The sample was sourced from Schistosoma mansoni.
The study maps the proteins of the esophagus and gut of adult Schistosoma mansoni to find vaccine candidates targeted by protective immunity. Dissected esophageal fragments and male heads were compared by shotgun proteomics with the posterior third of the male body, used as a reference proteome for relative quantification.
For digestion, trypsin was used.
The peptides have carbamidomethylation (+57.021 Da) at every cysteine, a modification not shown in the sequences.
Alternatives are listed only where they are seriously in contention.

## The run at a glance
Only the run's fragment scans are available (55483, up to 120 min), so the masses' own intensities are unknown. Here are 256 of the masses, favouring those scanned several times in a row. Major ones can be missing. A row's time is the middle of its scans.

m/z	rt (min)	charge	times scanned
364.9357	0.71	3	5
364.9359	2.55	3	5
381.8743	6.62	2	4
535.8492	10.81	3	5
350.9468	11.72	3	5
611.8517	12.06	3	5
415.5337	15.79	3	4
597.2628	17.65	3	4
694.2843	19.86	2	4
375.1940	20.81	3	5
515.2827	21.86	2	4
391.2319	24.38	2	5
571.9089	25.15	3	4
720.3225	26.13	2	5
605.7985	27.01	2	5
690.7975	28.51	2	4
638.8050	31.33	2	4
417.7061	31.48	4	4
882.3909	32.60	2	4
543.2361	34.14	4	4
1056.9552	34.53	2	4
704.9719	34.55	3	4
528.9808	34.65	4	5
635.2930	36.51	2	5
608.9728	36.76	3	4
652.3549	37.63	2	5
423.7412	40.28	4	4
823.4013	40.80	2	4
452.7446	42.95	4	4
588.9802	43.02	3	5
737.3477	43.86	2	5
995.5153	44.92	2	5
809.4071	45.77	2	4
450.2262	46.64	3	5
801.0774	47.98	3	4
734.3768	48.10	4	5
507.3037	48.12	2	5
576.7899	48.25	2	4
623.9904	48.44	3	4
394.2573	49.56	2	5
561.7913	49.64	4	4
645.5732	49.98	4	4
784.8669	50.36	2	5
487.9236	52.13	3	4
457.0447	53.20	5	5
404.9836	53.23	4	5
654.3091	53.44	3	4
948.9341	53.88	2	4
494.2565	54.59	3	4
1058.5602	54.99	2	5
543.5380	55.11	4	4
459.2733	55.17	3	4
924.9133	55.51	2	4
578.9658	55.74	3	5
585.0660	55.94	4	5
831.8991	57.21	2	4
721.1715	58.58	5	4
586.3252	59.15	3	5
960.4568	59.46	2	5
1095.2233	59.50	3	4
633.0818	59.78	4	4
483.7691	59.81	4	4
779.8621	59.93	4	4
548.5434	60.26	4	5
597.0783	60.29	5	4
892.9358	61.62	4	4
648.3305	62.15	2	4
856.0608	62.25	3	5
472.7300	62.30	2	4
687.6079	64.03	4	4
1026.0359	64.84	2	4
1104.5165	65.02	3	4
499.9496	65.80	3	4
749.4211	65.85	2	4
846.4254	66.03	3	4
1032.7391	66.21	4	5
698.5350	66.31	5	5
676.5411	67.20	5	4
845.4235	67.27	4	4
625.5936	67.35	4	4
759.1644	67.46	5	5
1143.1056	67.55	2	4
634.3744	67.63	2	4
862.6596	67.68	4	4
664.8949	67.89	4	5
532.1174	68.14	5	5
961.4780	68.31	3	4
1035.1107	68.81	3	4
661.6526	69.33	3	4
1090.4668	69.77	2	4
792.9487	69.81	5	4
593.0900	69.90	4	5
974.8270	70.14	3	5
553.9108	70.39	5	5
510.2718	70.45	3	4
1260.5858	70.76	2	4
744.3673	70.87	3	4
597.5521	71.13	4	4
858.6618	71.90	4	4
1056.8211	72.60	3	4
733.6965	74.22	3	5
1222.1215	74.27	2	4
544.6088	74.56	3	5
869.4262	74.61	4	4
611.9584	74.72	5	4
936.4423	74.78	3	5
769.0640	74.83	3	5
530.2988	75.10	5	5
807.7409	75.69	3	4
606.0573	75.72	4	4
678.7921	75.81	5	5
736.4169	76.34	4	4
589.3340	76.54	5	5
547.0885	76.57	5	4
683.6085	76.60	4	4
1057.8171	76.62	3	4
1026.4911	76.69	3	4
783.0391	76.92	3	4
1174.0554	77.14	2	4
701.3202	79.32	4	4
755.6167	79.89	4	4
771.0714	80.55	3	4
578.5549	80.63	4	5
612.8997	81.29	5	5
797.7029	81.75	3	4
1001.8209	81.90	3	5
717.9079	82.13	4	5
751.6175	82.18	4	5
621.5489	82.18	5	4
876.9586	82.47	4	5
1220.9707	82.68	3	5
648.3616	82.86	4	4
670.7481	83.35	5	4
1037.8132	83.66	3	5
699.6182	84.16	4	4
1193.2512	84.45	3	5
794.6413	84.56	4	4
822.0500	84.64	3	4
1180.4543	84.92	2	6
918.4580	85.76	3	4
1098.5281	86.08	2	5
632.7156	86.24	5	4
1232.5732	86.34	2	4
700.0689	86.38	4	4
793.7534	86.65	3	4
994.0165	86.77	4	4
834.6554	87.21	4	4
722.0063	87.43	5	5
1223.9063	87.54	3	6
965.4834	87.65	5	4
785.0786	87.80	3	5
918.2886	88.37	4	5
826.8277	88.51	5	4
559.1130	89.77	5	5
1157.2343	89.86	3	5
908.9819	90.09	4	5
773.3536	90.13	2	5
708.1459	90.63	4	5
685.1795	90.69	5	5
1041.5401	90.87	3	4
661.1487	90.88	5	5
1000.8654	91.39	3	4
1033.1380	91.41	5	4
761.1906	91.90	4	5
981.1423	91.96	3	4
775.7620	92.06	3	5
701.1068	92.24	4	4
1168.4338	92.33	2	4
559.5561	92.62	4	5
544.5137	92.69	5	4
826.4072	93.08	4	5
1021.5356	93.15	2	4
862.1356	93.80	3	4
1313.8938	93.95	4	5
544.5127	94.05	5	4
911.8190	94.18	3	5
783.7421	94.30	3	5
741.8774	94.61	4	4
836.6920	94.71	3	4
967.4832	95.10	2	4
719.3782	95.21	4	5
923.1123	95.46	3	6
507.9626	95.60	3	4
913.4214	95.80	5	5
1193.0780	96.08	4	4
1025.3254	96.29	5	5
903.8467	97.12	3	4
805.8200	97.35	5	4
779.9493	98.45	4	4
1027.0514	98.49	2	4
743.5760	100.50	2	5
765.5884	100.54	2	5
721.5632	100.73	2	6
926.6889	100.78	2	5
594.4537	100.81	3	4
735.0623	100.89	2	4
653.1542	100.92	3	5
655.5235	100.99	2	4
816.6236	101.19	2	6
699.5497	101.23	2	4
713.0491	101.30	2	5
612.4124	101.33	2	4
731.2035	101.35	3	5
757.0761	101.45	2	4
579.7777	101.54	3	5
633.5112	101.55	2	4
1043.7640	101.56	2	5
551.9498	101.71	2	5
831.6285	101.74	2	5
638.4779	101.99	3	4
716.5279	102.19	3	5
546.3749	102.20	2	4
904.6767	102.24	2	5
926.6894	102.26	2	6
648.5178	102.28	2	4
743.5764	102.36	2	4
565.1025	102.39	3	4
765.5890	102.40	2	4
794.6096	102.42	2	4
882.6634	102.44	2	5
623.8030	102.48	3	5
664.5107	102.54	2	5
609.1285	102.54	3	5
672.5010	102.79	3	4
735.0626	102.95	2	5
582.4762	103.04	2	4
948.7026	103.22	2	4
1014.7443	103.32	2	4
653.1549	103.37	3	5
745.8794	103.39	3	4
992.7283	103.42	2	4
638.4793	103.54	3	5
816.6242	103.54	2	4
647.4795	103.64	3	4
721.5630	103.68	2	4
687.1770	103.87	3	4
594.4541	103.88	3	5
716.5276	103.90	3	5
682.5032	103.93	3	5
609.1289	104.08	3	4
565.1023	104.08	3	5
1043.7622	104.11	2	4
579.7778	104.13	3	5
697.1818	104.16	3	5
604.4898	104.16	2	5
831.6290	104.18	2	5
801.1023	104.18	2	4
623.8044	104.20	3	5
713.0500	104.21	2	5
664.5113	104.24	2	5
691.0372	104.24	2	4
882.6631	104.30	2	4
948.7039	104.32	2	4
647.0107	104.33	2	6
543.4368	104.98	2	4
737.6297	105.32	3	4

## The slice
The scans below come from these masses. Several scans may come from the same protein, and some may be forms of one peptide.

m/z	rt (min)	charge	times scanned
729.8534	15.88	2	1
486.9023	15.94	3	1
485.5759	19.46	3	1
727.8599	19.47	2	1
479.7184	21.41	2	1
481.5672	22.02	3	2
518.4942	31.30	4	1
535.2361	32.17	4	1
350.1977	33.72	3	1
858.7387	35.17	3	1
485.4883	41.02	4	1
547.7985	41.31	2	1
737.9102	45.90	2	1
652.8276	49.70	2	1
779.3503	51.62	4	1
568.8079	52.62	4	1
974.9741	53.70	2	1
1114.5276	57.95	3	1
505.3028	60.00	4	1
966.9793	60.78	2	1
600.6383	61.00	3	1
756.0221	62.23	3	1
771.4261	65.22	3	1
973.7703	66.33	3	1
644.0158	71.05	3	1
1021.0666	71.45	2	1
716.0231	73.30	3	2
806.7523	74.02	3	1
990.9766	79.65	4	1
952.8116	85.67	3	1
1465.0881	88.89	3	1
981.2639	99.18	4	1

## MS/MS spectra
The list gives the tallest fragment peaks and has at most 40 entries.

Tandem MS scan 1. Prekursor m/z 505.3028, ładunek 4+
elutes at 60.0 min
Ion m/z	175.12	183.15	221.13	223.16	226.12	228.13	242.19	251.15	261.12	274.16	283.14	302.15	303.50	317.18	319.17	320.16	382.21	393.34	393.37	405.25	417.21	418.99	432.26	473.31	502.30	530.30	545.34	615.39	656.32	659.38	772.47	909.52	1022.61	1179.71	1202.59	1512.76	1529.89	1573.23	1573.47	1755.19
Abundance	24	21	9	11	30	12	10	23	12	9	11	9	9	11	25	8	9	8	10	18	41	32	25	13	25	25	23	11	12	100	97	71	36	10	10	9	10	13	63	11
Ion assignments: y1+ +R = 175.12 | y3+ +SG = 319.17 | y4+ +I = 432.26 | y5+ +I = 545.34 | y6+ +N = 659.38 | y7+ +I = 772.47 | y8+ +H = 909.52 | y9+ +L = 1022.61 | b2+ +LK = 242.19 | b3+ +Y = 405.25 | b4+ +P = 502.30 | b5+ +L = 615.39 | y3-NH3+ = 302.15 | int LH-CO = 223.16 | int PQ = 226.12 | int IN = 228.13 | int LH = 251.15 | int YP = 261.12 | int PQG = 283.14 | int PQGV = 382.21
Putative peptide: LKYPLPQGVLHINIISGR (prob. 99%)

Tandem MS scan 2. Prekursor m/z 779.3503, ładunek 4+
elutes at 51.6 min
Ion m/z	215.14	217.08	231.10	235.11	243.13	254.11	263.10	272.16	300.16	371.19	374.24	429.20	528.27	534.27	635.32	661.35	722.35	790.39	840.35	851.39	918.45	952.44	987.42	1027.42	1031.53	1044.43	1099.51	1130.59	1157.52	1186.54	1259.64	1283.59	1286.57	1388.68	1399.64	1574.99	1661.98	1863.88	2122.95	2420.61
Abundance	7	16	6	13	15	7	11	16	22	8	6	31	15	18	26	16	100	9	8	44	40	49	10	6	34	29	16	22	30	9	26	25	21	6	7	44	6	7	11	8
Ion assignments: y3+ +NIK = 374.24 | y4+ +C = 534.27 | y5+ +T = 635.32 | y6+ +S = 722.35 | y7+ +E = 851.39 | y8+ +T = 952.44 | y9+ +F = 1099.51 | y10+ +S = 1186.54 | y11+ +P = 1283.59 | b7+ = 840.35 | b8+ +F = 987.42 | b9+ +G = 1044.43 | b10+ +I = 1157.52 | b11+ +E = 1286.57 | b12+ +L = 1399.64 | b9-NH3+ = 1027.42 | int IE-CO = 215.14 | int ES = 217.08 | int TE = 231.10 | int SF = 235.11 | int IE = 243.13 | int DF = 263.10 | int GIE = 300.16
Putative peptide: SKHEENDFGIELESESPSFTESTCNIK (prob. 99%)

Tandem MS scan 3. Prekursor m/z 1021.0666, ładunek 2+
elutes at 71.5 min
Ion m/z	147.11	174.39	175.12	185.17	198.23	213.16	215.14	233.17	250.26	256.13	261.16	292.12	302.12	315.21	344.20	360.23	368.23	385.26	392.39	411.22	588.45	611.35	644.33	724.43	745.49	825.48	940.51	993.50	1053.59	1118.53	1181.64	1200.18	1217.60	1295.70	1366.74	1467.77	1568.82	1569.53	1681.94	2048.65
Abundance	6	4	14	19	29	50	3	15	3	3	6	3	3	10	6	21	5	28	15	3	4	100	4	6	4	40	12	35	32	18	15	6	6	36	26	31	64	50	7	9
Ion assignments: y1+ +R = 175.12 | y3+ +PL = 385.26 | y5+ +PE = 611.35 | y6+ +I = 724.43 | y7+ +T = 825.48 | y8+ +D = 940.51 | y9+ +L = 1053.59 | y10+ +Q = 1181.64 | y11+ +N = 1295.70 | y12+ +A = 1366.74 | y13+ +T = 1467.77 | y14+ +T = 1568.82 | b2+ +VL = 213.16 | b3+ +F = 360.23 | y3-NH3+ = 368.23 | a2+ = 185.17 | int IT = 215.14 | int LF-CO = 233.17 | int LF = 261.16
Putative peptide: VLFITTANQLDTIPEPLR (prob. 99%)

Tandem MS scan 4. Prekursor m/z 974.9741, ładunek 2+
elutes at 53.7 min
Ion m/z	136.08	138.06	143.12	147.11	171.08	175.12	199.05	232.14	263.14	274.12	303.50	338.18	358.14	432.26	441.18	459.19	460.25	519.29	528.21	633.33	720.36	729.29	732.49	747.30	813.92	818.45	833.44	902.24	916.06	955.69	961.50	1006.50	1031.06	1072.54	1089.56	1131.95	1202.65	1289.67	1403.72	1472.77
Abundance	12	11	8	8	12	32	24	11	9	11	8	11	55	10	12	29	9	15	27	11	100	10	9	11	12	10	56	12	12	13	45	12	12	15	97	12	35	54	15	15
Ion assignments: y1+ +R = 175.12 | y2+ +G = 232.14 | y4+ +SL = 432.26 | y5+ +S = 519.29 | y6+ +N = 633.33 | y7+ +S = 720.36 | y8+ +I = 833.44 | y9+ +Q = 961.50 | y10+ +Q = 1089.56 | y11+ +I = 1202.65 | y12+ +S = 1289.67 | y13+ +N = 1403.72 | b3+ +[Gln->pyro-Glu]-QVM[Oxidation] = 358.14 | b4+ +T = 459.19 | b7+ +SNS = 747.30 | y10-NH3+ = 1072.54 | y14-H2O+ = 1472.77 | b4-H2O+ = 441.18 | b5-H2O+ = 528.21 | b7-H2O+ = 729.29
Putative peptide: [Gln->pyro-Glu]-QVM[Oxidation]TSNSIQQISNSSLGR (prob. 99%)

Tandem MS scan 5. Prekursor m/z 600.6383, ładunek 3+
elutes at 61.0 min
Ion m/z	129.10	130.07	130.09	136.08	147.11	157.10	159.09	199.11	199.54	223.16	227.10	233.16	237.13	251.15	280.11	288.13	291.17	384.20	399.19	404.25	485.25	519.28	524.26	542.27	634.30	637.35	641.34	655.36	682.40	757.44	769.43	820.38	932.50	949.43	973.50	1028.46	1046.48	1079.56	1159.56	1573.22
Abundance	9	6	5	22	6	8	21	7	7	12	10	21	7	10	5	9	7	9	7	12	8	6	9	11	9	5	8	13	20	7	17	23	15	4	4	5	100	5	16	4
Ion assignments: y1+ +K = 147.11 | y3+ +GS = 291.17 | y4+ +L = 404.25 | y5+ +D = 519.28 | y6+ +D = 634.30 | y7+ +W = 820.38 | y8+ +E = 949.43 | y9+ +P = 1046.48 | y10+ +I = 1159.56 | b2+ +VG = 157.10 | b6+ = 641.34 | y1-NH3+ = 130.09 | y9-H2O+ = 1028.46 | a2+ = 129.10 | int PE-CO = 199.11 | int HI-CO = 223.16 | int PE = 227.10 | int VH = 237.13 | int HI = 251.15 | int FVH = 384.20 | int TFVH = 485.25 | imm(W) = 159.09
Putative peptide: VGTFVHIPEWDDLGSK (prob. 98%)
Further peaks fit a co-eluting peptide: FLWDCFYSPQRPGK (3+), giving y6+ = 682.40 | y7+ = 769.43 | y8+ = 932.50 | y9+ = 1079.56

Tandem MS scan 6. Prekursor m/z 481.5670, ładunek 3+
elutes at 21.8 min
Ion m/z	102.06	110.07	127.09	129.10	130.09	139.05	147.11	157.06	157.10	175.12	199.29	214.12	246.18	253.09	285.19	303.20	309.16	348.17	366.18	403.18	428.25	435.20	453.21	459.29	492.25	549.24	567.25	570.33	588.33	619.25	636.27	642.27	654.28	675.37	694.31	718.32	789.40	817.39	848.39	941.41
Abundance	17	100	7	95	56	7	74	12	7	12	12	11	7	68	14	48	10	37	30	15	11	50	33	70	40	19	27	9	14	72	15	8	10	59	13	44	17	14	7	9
Ion assignments: y1+ +K = 147.11 | y2+ +V = 246.18 | y3+ +G = 303.20 | y5+ +GV = 459.29 | y6+ +E = 588.33 | y7+ +S = 675.37 | b2+ +HD = 253.09 | b3+ +L = 366.18 | b4+ +S = 453.21 | b5+ +N = 567.25 | b6+ +S = 654.28 | y1-H2O+ = 129.10 | y1-NH3+ = 130.09 | y3-H2O+ = 285.19 | y6-H2O+ = 570.33 | b3-H2O+ = 348.17 | b4-H2O+ = 435.20 | b5-H2O+ = 549.24 | b6-H2O+ = 636.27 | int GV = 157.10 | int GVG = 214.12 | imm(E) = 102.06 | imm(H) = 110.07
Putative peptide: HDLSNSNSEGVGVK (prob. 99%)

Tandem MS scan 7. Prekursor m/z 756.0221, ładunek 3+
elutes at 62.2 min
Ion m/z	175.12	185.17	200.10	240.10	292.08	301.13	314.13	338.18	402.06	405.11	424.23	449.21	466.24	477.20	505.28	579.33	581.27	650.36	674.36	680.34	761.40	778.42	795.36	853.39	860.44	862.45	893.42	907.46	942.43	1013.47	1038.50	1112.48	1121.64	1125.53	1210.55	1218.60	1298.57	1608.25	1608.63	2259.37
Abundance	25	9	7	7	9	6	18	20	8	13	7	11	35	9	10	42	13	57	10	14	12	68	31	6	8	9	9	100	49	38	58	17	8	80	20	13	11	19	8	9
Ion assignments: y1+ +R = 175.12 | y2+ +Y = 338.18 | y3+ +Q = 466.24 | y4+ +L = 579.33 | y5+ +A = 650.36 | y6+ +Q = 778.42 | y7+ +E = 907.46 | y8+ +M = 1038.50 | y9+ +S = 1125.53 | b5+ = 581.27 | b6+ +V = 680.34 | b7+ +D = 795.36 | b8+ +F = 942.43 | b9+ +A = 1013.47 | y6-NH3+ = 761.40 | b11-H2O+ = 1210.55 | int AQ = 200.10
Putative peptide: LSNHEVDFAQSMEQALQYR (prob. 99%)

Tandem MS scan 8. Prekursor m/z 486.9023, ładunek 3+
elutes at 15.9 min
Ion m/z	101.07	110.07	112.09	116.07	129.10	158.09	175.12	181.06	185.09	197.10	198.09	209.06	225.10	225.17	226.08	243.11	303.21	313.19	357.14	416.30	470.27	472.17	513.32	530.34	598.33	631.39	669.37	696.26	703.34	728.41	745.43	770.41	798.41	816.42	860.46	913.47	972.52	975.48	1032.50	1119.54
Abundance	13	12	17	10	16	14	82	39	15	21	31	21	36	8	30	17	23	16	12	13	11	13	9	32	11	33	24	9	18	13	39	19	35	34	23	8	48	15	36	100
Ion assignments: y1+ +R = 175.12 | y2+ +K = 303.21 | y3+ +I = 416.30 | y4+ +N = 530.34 | y5+ +T = 631.39 | y6+ +N = 745.43 | y7+ +D = 860.46 | y8+ +D = 975.48 | y9+ +G = 1032.50 | y10+ +S = 1119.54 | b2+ +QN = 243.11 | y1-NH3+ = 158.09 | y4-NH3+ = 513.32 | y6-NH3+ = 728.41 | b2-H2O+ = 225.10 | b2-NH3+ = 226.08 | b7-H2O+ = 696.26 | a1+ = 101.07 | int PS = 185.09 | int PSGD = 357.14 | int PSGDD = 472.17 | imm(R-NH3) = 112.09
Putative peptide: QNPSGDDNTNIKR (prob. 99%)

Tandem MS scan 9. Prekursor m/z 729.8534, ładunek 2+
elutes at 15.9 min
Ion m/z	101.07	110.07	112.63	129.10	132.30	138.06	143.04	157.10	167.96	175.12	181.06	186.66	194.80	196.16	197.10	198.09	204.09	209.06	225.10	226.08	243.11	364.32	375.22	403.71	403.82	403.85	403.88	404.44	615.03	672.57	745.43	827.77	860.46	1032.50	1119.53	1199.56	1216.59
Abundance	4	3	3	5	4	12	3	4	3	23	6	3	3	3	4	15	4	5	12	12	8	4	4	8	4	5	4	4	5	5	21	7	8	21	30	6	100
Same neutral mass as scan 8, in a different charge state and at about the same time. The peaks in common include scan 8's b2+, y1+, y6+, y7+, y9+ and y10+.
Ion assignments: y1+ +R = 175.12 | y6+ = 745.43 | y7+ +D = 860.46 | y9+ +GD = 1032.50 | y10+ +S = 1119.53 | y11+ +P = 1216.59 | b2+ +QN = 243.11 | y11-NH3+ = 1199.56 | b2-H2O+ = 225.10 | b2-NH3+ = 226.08 | a1+ = 101.07
Putative peptide: QNPSGDDNTNIKR (prob. 99%)

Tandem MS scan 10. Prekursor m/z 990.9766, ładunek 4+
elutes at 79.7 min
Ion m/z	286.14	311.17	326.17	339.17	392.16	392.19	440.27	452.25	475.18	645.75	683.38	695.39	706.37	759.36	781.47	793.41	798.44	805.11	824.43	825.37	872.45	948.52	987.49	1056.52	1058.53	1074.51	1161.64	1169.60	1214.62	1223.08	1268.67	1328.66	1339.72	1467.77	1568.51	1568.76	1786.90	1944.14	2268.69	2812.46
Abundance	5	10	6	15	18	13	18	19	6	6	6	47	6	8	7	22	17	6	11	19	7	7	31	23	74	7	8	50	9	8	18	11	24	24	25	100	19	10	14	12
Ion assignments: y3+ +HKR = 440.27 | y6+ +MNI = 798.44 | y8+ +EE = 1056.52 | y9+ +L = 1169.60 | y10+ +V = 1268.67 | y11+ +A = 1339.72 | y12+ +Q = 1467.77 | b3+ +VAD = 286.14 | b7+ = 759.36 | b8+ +L = 872.45 | b10+ +SD = 1074.51 | int NPV = 311.17
Putative peptide: VADNPVYLSDLGAAMCSAADTEELQAVLEEMNIHKR (prob. 90%)

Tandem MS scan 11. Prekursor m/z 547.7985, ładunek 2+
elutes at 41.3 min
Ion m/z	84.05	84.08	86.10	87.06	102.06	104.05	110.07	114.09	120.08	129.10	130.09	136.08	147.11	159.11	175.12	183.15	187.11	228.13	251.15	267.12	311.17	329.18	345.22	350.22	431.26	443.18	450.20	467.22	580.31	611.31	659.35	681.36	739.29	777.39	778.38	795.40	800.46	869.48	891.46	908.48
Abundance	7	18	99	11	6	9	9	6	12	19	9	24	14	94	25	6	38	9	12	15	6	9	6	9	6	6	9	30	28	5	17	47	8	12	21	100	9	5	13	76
Ion assignments: y1+ +R = 175.12 | y3+ +YE = 467.22 | y4+ +I = 580.31 | y5+ +T = 681.36 | y6+ +N = 795.40 | y7+ +I = 908.48 | b2+ +SV = 187.11 | y3-NH3+ = 450.20 | y6-H2O+ = 777.39 | y6-NH3+ = 778.38 | y7-NH3+ = 891.46 | a2+ = 159.11 | int IN = 228.13 | int INT-H2O = 311.17 | int INT = 329.18 | imm(E-H2O) = 84.05 | imm(L/I) = 86.10 | imm(N) = 87.06 | imm(E) = 102.06 | imm(Y) = 136.08
Putative peptide: SVINTIYER (prob. 99%)

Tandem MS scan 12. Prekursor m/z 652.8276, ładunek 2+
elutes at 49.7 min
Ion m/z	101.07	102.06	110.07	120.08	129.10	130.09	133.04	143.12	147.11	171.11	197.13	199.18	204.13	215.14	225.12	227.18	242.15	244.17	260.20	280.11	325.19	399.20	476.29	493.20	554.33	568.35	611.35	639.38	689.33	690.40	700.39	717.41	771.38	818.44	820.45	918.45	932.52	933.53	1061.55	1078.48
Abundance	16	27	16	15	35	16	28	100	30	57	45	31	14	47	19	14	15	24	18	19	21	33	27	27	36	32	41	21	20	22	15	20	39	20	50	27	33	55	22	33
Ion assignments: y1+ +K = 147.11 | y2+ +G = 204.13 | y6+ = 554.33 | y7+ +G = 611.35 | y8+ +C = 771.38 | y9+ +F = 918.45 | y10+ +C = 1078.48 | b2+ +IL = 227.18 | y1-H2O+ = 129.10 | y1-NH3+ = 130.09 | a2+ = 199.18 | imm(F) = 120.08 | imm(C(cam)) = 133.04
Putative peptide: ILCFCGPPGVGK (prob. 99%)

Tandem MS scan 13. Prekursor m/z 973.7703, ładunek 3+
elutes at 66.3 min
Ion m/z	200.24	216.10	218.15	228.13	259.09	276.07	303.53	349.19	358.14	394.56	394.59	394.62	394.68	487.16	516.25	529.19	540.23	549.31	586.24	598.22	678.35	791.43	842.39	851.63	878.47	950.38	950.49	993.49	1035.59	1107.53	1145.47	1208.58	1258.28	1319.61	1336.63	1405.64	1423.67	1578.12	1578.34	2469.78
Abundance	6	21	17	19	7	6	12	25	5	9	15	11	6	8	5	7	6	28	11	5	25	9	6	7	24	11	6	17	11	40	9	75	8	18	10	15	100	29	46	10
Ion assignments: y2+ +AK = 218.15 | y3+ +M = 349.19 | y5+ +SL = 549.31 | y6+ +E = 678.35 | y7+ +L = 791.43 | y8+ +S = 878.47 | y9+ +D = 993.49 | y10+ +N = 1107.53 | y11+ +T = 1208.58 | y12+ +Q = 1336.63 | y13+ +S = 1423.67 | b2+ +IN = 228.13 | b5+ +SNS = 516.25 | y12-NH3+ = 1319.61 | int SQ = 216.10 | int DC = 276.07
Putative peptide: INSNSQETSDCFISQTNDSLESLMAK (prob. 99%)

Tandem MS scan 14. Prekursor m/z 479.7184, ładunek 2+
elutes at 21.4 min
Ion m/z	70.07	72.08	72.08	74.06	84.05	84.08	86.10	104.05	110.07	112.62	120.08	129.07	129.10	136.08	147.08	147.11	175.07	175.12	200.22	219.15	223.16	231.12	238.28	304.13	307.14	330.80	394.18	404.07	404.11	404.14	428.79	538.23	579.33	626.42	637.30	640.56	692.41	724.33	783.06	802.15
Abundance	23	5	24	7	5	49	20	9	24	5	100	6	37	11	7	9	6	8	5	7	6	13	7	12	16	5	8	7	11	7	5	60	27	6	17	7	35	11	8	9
Ion assignments: y1+ +K = 147.11 | y2+ +C = 307.14 | y3+ +S = 394.18 | y5+ +GS = 538.23 | y6+ +V = 637.30 | b2+ +SS = 175.07 | y1-H2O+ = 129.10 | b3-H2O+ = 304.13 | a2+ = 147.08 | imm(V) = 72.08 | imm(K-NH3) = 84.08 | imm(F) = 120.08
Putative peptide: SSFVGSSCK (prob. 99%)

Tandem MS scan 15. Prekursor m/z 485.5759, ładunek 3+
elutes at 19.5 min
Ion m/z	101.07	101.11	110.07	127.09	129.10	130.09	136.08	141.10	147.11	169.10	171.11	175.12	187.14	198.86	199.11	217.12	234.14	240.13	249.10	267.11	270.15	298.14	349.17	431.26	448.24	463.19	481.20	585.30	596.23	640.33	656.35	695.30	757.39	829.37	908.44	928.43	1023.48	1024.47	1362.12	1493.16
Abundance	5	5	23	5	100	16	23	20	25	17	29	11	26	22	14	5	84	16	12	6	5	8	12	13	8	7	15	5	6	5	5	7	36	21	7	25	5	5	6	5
Ion assignments: y1+ +K = 147.11 | y2+ +S = 234.14 | y3+ +D = 349.17 | y4+ +V = 448.24 | y5+ +H = 585.30 | y7+ +DE = 829.37 | y8+ +V = 928.43 | b2+ +TP = 199.11 | b3+ +A = 270.15 | y1-H2O+ = 129.10 | y1-NH3+ = 130.09 | y2-NH3+ = 217.12 | a2+ = 171.11 | int PA-CO = 141.10 | int PA = 169.10 | int EH-H2O = 249.10 | int EH = 267.11 | int PAE = 298.14 | int VDEH = 481.20 | int PAEKVD = 640.33 | imm(K) = 101.11 | imm(H) = 110.07
Putative peptide: TPAEKVDEHVDSK (prob. 99%)

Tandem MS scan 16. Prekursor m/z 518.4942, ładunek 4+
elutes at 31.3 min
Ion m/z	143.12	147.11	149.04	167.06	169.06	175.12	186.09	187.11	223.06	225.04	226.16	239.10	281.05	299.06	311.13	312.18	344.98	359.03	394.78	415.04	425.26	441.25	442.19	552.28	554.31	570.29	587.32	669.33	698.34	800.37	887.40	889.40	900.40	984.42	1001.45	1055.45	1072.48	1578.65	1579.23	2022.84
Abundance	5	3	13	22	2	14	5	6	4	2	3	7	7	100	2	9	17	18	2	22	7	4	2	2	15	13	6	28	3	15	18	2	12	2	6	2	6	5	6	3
Ion assignments: y1+ +R = 175.12 | y2+ +H = 312.18 | y3+ +L = 425.26 | y4+ +E = 554.31 | y5+ +D = 669.33 | y6+ +M = 800.37 | y7+ +S = 887.40 | y8+ +N = 1001.45 | y9+ +A = 1072.48 | b2+ +KP = 226.16 | b4+ +NT = 441.25 | b5+ +E = 570.29 | b6+ +Q = 698.34 | b8+ +SD = 900.40 | y8-NH3+ = 984.42 | y9-NH3+ = 1055.45 | b5-H2O+ = 552.28 | b8-NH3++ = 442.19
Putative peptide: KPNTEQSDVANSMDELHR (prob. 99%)

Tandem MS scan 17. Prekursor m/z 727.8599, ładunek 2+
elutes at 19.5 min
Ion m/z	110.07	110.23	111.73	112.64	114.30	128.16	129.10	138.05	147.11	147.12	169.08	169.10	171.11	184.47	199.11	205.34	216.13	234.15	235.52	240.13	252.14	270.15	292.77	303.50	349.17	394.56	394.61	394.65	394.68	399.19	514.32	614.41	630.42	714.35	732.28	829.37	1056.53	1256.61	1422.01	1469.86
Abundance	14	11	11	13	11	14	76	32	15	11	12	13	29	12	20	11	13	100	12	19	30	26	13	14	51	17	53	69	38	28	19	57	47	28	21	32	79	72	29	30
The same neutral mass as scan 15, at another charge and at about the same time. The peaks in common include that scan's b2+, b3+, y1+, y2+, y3+ and y7+.
Ion assignments: y1+ +K = 147.11 | y2+ +S = 234.15 | y3+ +D = 349.17 | y6+ +EHV = 714.35 | y7+ +D = 829.37 | y9+ +KV = 1056.53 | y11+ +AE = 1256.61 | b2+ +TP = 199.11 | b3+ +A = 270.15 | b4+ +E = 399.19 | y1-H2O+ = 129.10 | y2-H2O+ = 216.13 | b3-H2O+ = 252.14 | a2+ = 171.11 | int PA = 169.10 | imm(H) = 110.07
Putative peptide: TPAEKVDEHVDSK (prob. 99%)

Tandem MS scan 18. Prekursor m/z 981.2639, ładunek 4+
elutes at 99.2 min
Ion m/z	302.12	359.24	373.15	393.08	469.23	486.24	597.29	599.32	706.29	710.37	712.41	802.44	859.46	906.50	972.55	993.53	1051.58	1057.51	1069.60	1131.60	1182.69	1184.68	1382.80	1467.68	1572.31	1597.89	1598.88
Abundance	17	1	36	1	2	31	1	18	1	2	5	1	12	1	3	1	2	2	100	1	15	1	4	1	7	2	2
Ion assignments: y3+ +LAR = 359.24 | y7+ = 802.44 | y8+ +G = 859.46 | y9+ +L = 972.55 | y10+ +P = 1069.60 | y11+ +L = 1182.69 | y13+ +SL = 1382.80 | y16+ +GSA = 1597.89 | b2+ +[Acetyl]-MQ = 302.12 | b3+ +A = 373.15 | b4+ +L = 486.24 | b5+ +I = 599.32 | b6+ +I = 712.41 | b9+ +CNA = 1057.51 | int PELE = 469.23 | int PELEQ = 597.29 | int PELEQL = 710.37 | y16+ 13C = 1598.88
Putative peptide: [Acetyl]-MQALIICNAESPELEQLTIQGSASLLPLGNETVLAR (prob. 90%)

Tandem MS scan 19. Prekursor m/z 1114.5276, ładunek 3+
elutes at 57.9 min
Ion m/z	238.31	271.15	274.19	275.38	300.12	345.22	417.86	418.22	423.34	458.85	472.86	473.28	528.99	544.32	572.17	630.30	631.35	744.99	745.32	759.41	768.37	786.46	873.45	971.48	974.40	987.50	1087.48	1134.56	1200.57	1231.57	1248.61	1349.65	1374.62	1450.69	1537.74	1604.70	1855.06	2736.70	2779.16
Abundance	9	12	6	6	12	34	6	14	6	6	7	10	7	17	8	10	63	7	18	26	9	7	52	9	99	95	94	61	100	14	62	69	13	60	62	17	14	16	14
Ion assignments: y2+ +VR = 274.19 | y3+ +A = 345.22 | y4+ +Q = 473.28 | y5+ +A = 544.32 | y6+ +S = 631.35 | y7+ +Q = 759.41 | y8+ +N = 873.45 | y9+ +N = 987.50 | y10+ +F = 1134.56 | y11+ +N = 1248.61 | y12+ +T = 1349.65 | y13+ +T = 1450.69 | y14+ +S = 1537.74 | b2+ +NR = 271.15 | b3+ +F = 418.22 | b5+ +PD = 630.30 | b6+ +D = 745.32 | b8+ +ND = 974.40 | b9+ +I = 1087.48 | b10+ +I = 1200.57 | b12+ +SS = 1374.62 | b14+ +TE = 1604.70 | y11-NH3+ = 1231.57
Putative peptide: NRFPDDNDIISSTESLSTTNFNNQSAQAVR (prob. 99%)

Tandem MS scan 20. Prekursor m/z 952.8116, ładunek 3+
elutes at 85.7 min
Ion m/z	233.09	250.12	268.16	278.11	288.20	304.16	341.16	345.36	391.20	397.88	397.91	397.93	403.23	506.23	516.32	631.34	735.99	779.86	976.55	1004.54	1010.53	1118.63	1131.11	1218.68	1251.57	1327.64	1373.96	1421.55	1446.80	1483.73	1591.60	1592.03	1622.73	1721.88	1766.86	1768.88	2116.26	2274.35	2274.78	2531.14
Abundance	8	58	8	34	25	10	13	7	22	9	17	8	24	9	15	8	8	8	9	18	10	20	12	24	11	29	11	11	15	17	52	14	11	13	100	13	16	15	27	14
Ion assignments: y4+ = 403.23 | y5+ +I = 516.32 | y6+ +D = 631.34 | y9+ +EHL = 1010.53 | y12+ +TSE = 1327.64 | y14+ +GV = 1483.73 | y16+ +PW = 1766.86 | b2+ +NY = 278.11 | b3+ +L = 391.20 | b4+ +D = 506.23 | a2+ = 250.12 | int PWG = 341.16
Putative peptide: NYLDWLTALPWGVTSEEHLDIGQAK (prob. 90%)

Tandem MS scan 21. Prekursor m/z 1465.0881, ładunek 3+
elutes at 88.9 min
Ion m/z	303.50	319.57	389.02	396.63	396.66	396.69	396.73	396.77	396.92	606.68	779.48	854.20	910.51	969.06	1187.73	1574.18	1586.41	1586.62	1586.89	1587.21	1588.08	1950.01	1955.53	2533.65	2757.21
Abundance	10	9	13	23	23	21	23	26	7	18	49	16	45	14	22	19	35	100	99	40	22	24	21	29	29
Ion assignments: -
Putative peptide: unassigned

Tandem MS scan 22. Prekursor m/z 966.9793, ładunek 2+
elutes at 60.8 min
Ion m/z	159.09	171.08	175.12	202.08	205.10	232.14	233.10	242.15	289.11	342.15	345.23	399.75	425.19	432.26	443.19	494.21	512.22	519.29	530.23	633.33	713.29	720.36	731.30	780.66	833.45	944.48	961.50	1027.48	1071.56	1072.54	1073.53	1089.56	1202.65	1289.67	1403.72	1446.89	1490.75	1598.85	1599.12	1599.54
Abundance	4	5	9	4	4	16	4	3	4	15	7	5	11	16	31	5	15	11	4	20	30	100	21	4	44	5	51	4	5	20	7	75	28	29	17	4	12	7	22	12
Against scan 4, the neutral mass is about 15.99 Da lighter. Recurring here: that scan's y6+, y7+, y8+, y9+, y10+, y11+, y12+ and y13+. Moved by the same mass: that scan's b3+ to 342.15, b4+ to 443.19, b7+ to 731.30.
Ion assignments: y1+ +R = 175.12 | y2+ +G = 232.14 | y3+ +L = 345.23 | y4+ +S = 432.26 | y5+ +S = 519.29 | y6+ +N = 633.33 | y7+ +S = 720.36 | y8+ +I = 833.45 | y9+ +Q = 961.50 | y10+ +Q = 1089.56 | y11+ +I = 1202.65 | y12+ +S = 1289.67 | y13+ +N = 1403.72 | y14+ +S = 1490.75 | b3+ +[Gln->pyro-Glu]-QVM = 342.15 | b4+ +T = 443.19 | b5+ +S = 530.23 | b7+ +NS = 731.30 | y9-NH3+ = 944.48 | y10-H2O+ = 1071.56 | y10-NH3+ = 1072.54 | b4-H2O+ = 425.19 | b5-H2O+ = 512.22 | b7-H2O+ = 713.29 | int SN = 202.08 | int MT-CO = 205.10 | int MT = 233.10 | int IQ = 242.15 | int SNS = 289.11
Putative peptide: [Gln->pyro-Glu]-QVMTSNSIQQISNSSLGR (prob. 99%)

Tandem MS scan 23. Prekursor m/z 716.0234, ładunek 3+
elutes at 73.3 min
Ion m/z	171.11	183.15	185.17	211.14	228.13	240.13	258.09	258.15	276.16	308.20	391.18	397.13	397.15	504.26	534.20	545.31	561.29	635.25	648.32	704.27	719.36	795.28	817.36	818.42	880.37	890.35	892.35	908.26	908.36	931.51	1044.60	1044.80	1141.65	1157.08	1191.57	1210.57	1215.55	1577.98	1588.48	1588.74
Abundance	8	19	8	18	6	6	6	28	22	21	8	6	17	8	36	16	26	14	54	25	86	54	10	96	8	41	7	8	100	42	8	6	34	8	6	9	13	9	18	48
Ion assignments: y2+ +EK = 276.16 | y3+ +D = 391.18 | y4+ +L = 504.26 | y5+ +G = 561.29 | y6+ +S = 648.32 | y7+ +A = 719.36 | y8+ +V = 818.42 | y9+ +I = 931.51 | y10+ +L = 1044.60 | y11+ +P = 1141.65 | b5+ = 635.25 | b6+ +C = 795.28 | b7+ +L = 908.36 | b10+ +PPL = 1215.55 | y2-H2O+ = 258.15 | b7-H2O+ = 890.35 | a2+ = 171.11 | a7+ = 880.37 | int LP-CO = 183.15 | int LP = 211.14 | int PC = 258.09 | int LPP = 308.20 | int PCFE = 534.20
Putative peptide: TPCFECLPPLIVASGLDEK (prob. 99%)

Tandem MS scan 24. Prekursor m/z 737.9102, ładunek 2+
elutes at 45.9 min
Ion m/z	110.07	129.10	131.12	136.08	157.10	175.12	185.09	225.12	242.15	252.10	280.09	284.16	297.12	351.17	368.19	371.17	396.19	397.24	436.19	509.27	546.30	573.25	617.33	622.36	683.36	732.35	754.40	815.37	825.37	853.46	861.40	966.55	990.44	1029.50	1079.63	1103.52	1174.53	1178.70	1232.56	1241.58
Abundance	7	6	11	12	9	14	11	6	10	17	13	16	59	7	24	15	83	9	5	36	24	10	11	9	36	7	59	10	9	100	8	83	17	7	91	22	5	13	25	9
Ion assignments: y1+ +R = 175.12 | y7+ = 853.46 | y8+ +L = 966.55 | b4+ = 509.27 | b5+ +L = 622.36
Putative peptide: TIFFLSFPFLSR (prob. 90%)
Further peaks fit a co-eluting peptide: IQELEEDLEAER (2+), giving b2+ = 242.15 | y5+ = 617.33 | y6+ = 732.35 | y7+ = 861.40 | y8+ = 990.44 | y9+ = 1103.52 | y10+ = 1232.56

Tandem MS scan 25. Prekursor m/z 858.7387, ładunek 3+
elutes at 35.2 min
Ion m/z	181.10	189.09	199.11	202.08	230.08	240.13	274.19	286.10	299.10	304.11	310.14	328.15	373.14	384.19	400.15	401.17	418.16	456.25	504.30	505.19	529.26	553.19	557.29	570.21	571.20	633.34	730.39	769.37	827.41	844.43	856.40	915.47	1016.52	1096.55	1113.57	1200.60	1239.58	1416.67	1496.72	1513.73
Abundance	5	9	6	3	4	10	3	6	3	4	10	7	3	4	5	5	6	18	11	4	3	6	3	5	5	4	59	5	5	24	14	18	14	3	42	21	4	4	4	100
Ion assignments: y2+ +VR = 274.19 | y4+ +MV = 504.30 | y5+ +E = 633.34 | y6+ +P = 730.39 | y7+ +N = 844.43 | y8+ +A = 915.47 | y9+ +T = 1016.52 | y10+ +P = 1113.57 | y10++ = 557.29 | y11+ +S = 1200.60 | y13+ +SE = 1416.67 | y14+ +P = 1513.73 | b2+ +ST = 189.09 | b3+ +D = 304.11 | b4+ +N = 418.16 | b5+ +S = 505.19 | y7-NH3+ = 827.41 | y10-NH3+ = 1096.55 | y14-NH3+ = 1496.72 | b3-H2O+ = 286.10 | b4-H2O+ = 400.15 | int TP-H2O = 181.10 | int TP = 199.11 | int NS = 202.08 | int DN = 230.08 | int PTE-H2O = 310.14 | int PTE = 328.15 | int PTAN = 384.19 | int PSES = 401.17 | int PTEK = 456.25
Putative peptide: STDNSTPTEKPSESPTANPEMVVR (prob. 99%)

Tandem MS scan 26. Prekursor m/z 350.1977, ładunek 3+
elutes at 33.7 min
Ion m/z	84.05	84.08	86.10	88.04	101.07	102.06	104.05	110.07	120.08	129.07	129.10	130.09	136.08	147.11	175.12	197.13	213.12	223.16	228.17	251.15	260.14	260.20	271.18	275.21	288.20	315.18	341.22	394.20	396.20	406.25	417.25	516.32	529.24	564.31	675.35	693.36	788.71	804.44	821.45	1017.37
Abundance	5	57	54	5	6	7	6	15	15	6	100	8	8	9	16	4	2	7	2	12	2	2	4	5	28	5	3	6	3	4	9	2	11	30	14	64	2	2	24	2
Ion assignments: y1+ +R = 175.12 | y2+ +L = 288.20 | y3+ +E = 417.25 | y4+ +F = 564.31 | y5+ +E = 693.36 | y6+ +K = 821.45 | b2+ +AG = 129.07 | y2-NH3+ = 271.18 | y5-H2O+ = 675.35 | a2+ = 101.07 | int VK = 228.17 | imm(E-H2O) = 84.05 | imm(K-NH3) = 84.08 | imm(L/I) = 86.10 | imm(E) = 102.06 | imm(F) = 120.08
Putative peptide: AGVKEFELR (prob. 99%)

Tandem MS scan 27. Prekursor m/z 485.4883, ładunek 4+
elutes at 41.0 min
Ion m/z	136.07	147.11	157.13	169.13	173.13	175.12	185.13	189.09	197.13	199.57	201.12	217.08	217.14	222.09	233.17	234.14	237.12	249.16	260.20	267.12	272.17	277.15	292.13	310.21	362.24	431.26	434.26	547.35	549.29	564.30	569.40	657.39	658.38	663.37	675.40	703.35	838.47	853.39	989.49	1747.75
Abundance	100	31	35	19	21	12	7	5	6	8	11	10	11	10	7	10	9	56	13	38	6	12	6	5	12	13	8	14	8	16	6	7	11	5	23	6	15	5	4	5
Ion assignments: y1+ +K = 147.11 | y3+ +SK = 362.24 | y5+ +SD = 564.30 | y6+ +V = 663.37 | b2+ +LY = 277.15 | y9-CH4SO+ = 989.49 | a2+ = 249.16 | imm(Y) = 136.07
Putative peptide: LYLMDLHENM[Oxidation]VSDSKK (prob. 60%) / LYLM[Oxidation]DLHENMVSDSKK (prob. 30%)
These differ only in where the modification sits.

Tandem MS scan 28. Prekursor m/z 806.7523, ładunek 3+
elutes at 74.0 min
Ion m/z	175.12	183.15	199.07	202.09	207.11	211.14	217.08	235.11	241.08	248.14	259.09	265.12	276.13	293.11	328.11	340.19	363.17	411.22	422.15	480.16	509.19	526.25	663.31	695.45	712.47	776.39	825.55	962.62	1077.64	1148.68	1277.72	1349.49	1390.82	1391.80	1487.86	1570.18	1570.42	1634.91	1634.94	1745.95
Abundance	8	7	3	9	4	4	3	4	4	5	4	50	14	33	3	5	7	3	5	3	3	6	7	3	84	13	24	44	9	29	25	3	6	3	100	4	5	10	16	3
Ion assignments: y1+ +R = 175.12 | y6+ = 712.47 | y7+ +L = 825.55 | y8+ +H = 962.62 | y9+ +D = 1077.64 | y10+ +A = 1148.68 | y11+ +E = 1277.72 | y13+ +PI = 1487.86 | y14+ +F = 1634.94 | b2+ +YE = 293.11 | b3+ +E = 422.15 | b4+ +S = 509.19 | y6-NH3+ = 695.45 | y15-NH3+ = 1745.95 | a2+ = 265.12 | int PI-CO = 183.15 | int ES-H2O = 199.07 | int SF-CO = 207.11 | int PI = 211.14 | int ES = 217.08 | int SF = 235.11 | int EE-H2O = 241.08 | int FQ-CO = 248.14 | int EE = 259.09 | int FQ = 276.13 | int PIE = 340.19 | int SFQ = 363.17 | int PIEA = 411.22 | int PIEAD = 526.25 | int PIEADH = 663.31
Putative peptide: YEESFQFPIEADHLPLTILR (prob. 99%)

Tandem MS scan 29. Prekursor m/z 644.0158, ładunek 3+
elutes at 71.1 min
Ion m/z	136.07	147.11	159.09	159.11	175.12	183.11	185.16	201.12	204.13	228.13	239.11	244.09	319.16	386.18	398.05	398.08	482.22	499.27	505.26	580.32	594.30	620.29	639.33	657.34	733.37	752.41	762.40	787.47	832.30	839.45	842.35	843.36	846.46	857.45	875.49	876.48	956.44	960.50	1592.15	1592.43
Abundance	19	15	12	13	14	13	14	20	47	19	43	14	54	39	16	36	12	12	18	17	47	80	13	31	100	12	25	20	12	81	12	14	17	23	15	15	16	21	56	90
Ion assignments: y1+ +K = 147.11 | y2+ +G = 204.13 | y3+ +D = 319.16 | y5+ +SV = 505.26 | y6+ +D = 620.29 | y7+ +I = 733.37 | y8+ +L = 846.46 | y9+ +N = 960.50 | b2+ +TH = 239.11 | b3+ +F = 386.18 | b4+ +I = 499.27 | b6+ +GT = 657.34 | b8+ +LS = 857.45 | b6-H2O+ = 639.33 | b7-H2O+ = 752.41 | b8-H2O+ = 839.45 | int LS-H2O = 183.11 | int LS = 201.12 | int IN = 228.13
Putative peptide: THFIGTLSINLIDSVDGK (prob. 99%)

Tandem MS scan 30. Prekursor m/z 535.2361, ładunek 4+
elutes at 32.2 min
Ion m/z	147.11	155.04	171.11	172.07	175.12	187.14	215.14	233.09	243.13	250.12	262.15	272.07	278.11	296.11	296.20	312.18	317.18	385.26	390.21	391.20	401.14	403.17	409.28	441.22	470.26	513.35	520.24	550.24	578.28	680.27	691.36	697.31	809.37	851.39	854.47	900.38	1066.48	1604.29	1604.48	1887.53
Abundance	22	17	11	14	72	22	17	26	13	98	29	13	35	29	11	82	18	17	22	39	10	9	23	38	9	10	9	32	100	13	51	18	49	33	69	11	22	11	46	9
Ion assignments: y1+ +R = 175.12 | y2+ +H = 312.18 | y3+ +E = 441.22 | y4+ +H = 578.28 | y5+ +I = 691.36 | y6+ +C = 851.39 | y9+ +GGT = 1066.48 | b2+ +NY = 278.11 | b3+ +I = 391.20 | b4+ +E = 520.24 | b5+ +C = 680.27 | a2+ = 250.12 | int IE-CO = 215.14 | int IE = 243.13 | int IEC = 403.17
Putative peptide: NYIECYQTGGTCIHEHR (prob. 99%)

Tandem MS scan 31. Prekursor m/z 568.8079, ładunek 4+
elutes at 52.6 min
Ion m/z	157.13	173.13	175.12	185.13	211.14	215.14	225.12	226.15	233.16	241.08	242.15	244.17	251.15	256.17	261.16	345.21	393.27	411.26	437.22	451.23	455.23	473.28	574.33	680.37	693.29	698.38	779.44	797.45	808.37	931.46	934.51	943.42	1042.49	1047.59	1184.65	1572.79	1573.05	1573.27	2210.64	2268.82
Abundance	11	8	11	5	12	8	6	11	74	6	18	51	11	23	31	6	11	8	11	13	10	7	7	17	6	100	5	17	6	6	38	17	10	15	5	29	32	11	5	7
Ion assignments: y2+ +PK = 244.17 | y3+ +T = 345.21 | y5+ +GA = 473.28 | y7+ +PQ = 698.38 | y8+ +V = 797.45 | y9+ +H = 934.51 | y10+ +L = 1047.59 | y11+ +H = 1184.65 | b3+ +AAL = 256.17 | y2-H2O+ = 226.15 | y7-H2O+ = 680.37 | y8-H2O+ = 779.44 | int AL-CO = 157.13 | int AL = 185.13 | int LF-CO = 233.16 | int LQ = 242.15 | int IH = 251.15 | int LF = 261.16 | int PQGAT = 455.23
Putative peptide: AALFLQESDIHLHVPQGATPK (prob. 90%)

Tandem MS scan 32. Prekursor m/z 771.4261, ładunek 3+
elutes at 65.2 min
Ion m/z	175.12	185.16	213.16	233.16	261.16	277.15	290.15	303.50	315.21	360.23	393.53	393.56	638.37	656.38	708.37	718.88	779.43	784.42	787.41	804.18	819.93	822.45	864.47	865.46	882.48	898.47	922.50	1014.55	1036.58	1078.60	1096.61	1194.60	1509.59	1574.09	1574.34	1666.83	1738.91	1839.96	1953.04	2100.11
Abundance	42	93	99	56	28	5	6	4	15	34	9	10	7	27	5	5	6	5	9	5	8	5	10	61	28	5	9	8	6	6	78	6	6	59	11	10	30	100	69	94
Compared with scan 3, the neutral mass is about 271.14 Da heavier. Recurring here: scan 3's b2+, b3+ and y1+. Moved by the same mass: that scan's y3+ to 656.38 (y5+ here), y5+ to 882.48 (y7+ here), y7+ to 1096.61 (y9+ here), y13+ to 1738.91 (y15+ here), y14+ to 1839.96 (y16+ here).
Ion assignments: y1+ +R = 175.12 | y2+ +D = 290.15 | y5+ +PLR = 656.38 | y7+ +PE = 882.48 | y9+ +TI = 1096.61 | y15+ = 1738.91 | y16+ +T = 1839.96 | y17+ +I = 1953.04 | y18+ +F = 2100.11 | b2+ +VL = 213.16 | b3+ +F = 360.23 | y5-H2O+ = 638.37 | y7-H2O+ = 864.47 | y7-NH3+ = 865.46 | y9-H2O+ = 1078.60 | y10-NH3+ = 1194.60 | a2+ = 185.16 | int LF-CO = 233.16 | int LF = 261.16 | int PEPLRD = 708.37
Putative peptide: VLFITTANQLDTIPEPLRDR (prob. 90%)

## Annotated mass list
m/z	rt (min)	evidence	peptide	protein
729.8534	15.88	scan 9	QNPSGDDNTNIKR	C2 domain-containing protein (A0A5K4F3F5)
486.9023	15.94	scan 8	QNPSGDDNTNIKR	C2 domain-containing protein (A0A5K4F3F5)
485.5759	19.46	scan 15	TPAEKVDEHVDSK	ATP-dependent Clp protease proteolytic subunit (A0A3Q0KVD5)
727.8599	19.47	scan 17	TPAEKVDEHVDSK	ATP-dependent Clp protease proteolytic subunit (A0A3Q0KVD5)
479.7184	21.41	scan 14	SSFVGSSCK	Translation initiation factor eIF2B subunit gamma (A0A3Q0KV47)
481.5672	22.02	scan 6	HDLSNSNSEGVGVK	Ubiquitin-like modifier-activating enzyme 5 (G4VPP3)
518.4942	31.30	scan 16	KPNTEQSDVANSMDELHR	Lon protease homolog, mitochondrial (A0A3Q0KL23)
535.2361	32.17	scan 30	NYIECYQTGGTCIHEHR	Translation initiation factor eIF2B subunit gamma (A0A3Q0KV47)
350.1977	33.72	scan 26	AGVKEFELR	C2 domain-containing protein (A0A5K4F3F5)
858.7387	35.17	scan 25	STDNSTPTEKPSESPTANPEMVVR	C2 domain-containing protein (A0A5K4F3F5)
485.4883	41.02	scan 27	LYLMDLHENM[Oxidation]VSDSKK (site uncertain)	C2 domain-containing protein (A0A5K4F3F5)
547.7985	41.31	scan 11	SVINTIYER	ATP-dependent Clp protease proteolytic subunit (A0A3Q0KVD5)
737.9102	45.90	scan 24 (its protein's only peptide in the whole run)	TIFFLSFPFLSR	MFS domain-containing protein (A0A5K4F3M1) (rests on one peptide)
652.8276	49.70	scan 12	ILCFCGPPGVGK	Lon protease homolog, mitochondrial (A0A3Q0KL23)
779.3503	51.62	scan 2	SKHEENDFGIELESESPSFTESTCNIK	Ubiquitin-like modifier-activating enzyme 5 (G4VPP3)
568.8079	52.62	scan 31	AALFLQESDIHLHVPQGATPK	Lon protease homolog, mitochondrial (A0A3Q0KL23)
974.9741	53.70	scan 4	[Gln->pyro-Glu]-QVM[Oxidation]TSNSIQQISNSSLGR	C2 domain-containing protein (A0A5K4F3F5)
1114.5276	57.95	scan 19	NRFPDDNDIISSTESLSTTNFNNQSAQAVR	C2 domain-containing protein (A0A5K4F3F5)
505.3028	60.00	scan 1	LKYPLPQGVLHINIISGR	C2 domain-containing protein (A0A5K4F3F5)
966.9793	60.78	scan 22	[Gln->pyro-Glu]-QVMTSNSIQQISNSSLGR	C2 domain-containing protein (A0A5K4F3F5)
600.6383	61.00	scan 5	VGTFVHIPEWDDLGSK	Lon protease homolog, mitochondrial (A0A3Q0KL23)
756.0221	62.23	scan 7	LSNHEVDFAQSMEQALQYR	C2 domain-containing protein (A0A5K4F3F5)
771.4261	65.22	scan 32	VLFITTANQLDTIPEPLRDR	Lon protease homolog, mitochondrial (A0A3Q0KL23)
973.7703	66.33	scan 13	INSNSQETSDCFISQTNDSLESLMAK	Ubiquitin-like modifier-activating enzyme 5 (G4VPP3)
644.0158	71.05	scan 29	THFIGTLSINLIDSVDGK	C2 domain-containing protein (A0A5K4F3F5)
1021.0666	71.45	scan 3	VLFITTANQLDTIPEPLR	Lon protease homolog, mitochondrial (A0A3Q0KL23)
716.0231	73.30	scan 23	TPCFECLPPLIVASGLDEK	Ubiquitin-like modifier-activating enzyme 5 (G4VPP3)
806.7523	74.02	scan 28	YEESFQFPIEADHLPLTILR	C2 domain-containing protein (A0A5K4F3F5)
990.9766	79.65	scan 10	VADNPVYLSDLGAAMCSAADTEELQAVLEEMNIHKR	Lon protease homolog, mitochondrial (A0A3Q0KL23)
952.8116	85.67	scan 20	NYLDWLTALPWGVTSEEHLDIGQAK	Lon protease homolog, mitochondrial (A0A3Q0KL23)
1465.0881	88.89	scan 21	unknown	-
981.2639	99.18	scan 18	[Acetyl]-MQALIICNAESPELEQLTIQGSASLLPLGNETVLAR	Translation initiation factor eIF2B subunit gamma (A0A3Q0KV47)

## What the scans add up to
- Scans 1, 4, 7, 8, 9, 19, 22, 25, 26, 27, 28 and 29: 10 peptides of C2 domain-containing protein (A0A5K4F3F5). These scans cover residues 201-209, 290-307, 419-437, 572-584, 592-663, 702-717, 729-748 and 764-781 of its 796 residues.
- Scans 2, 6, 13 and 23: 4 peptides of Ubiquitin-like modifier-activating enzyme 5 (G4VPP3). These scans cover residues 228-246, 357-397 and 407-432 of its 436 residues.
- Scans 3, 5, 10, 12, 16, 20, 31 and 32: 8 peptides of Lon protease homolog, mitochondrial (A0A3Q0KL23). These scans cover residues 190-223, 398-433, 535-559, 593-604, 708-727 and 955-975 of its 1072 residues.
- Scans 11, 15 and 17: 2 peptides of ATP-dependent Clp protease proteolytic subunit (A0A3Q0KVD5). These scans cover residues 143-151 and 188-200 of its 203 residues.
- Scans 14, 18 and 30: 3 peptides of Translation initiation factor eIF2B subunit gamma (A0A3Q0KV47). These scans cover residues 1-36, 256-272 and 327-335 of its 408 residues.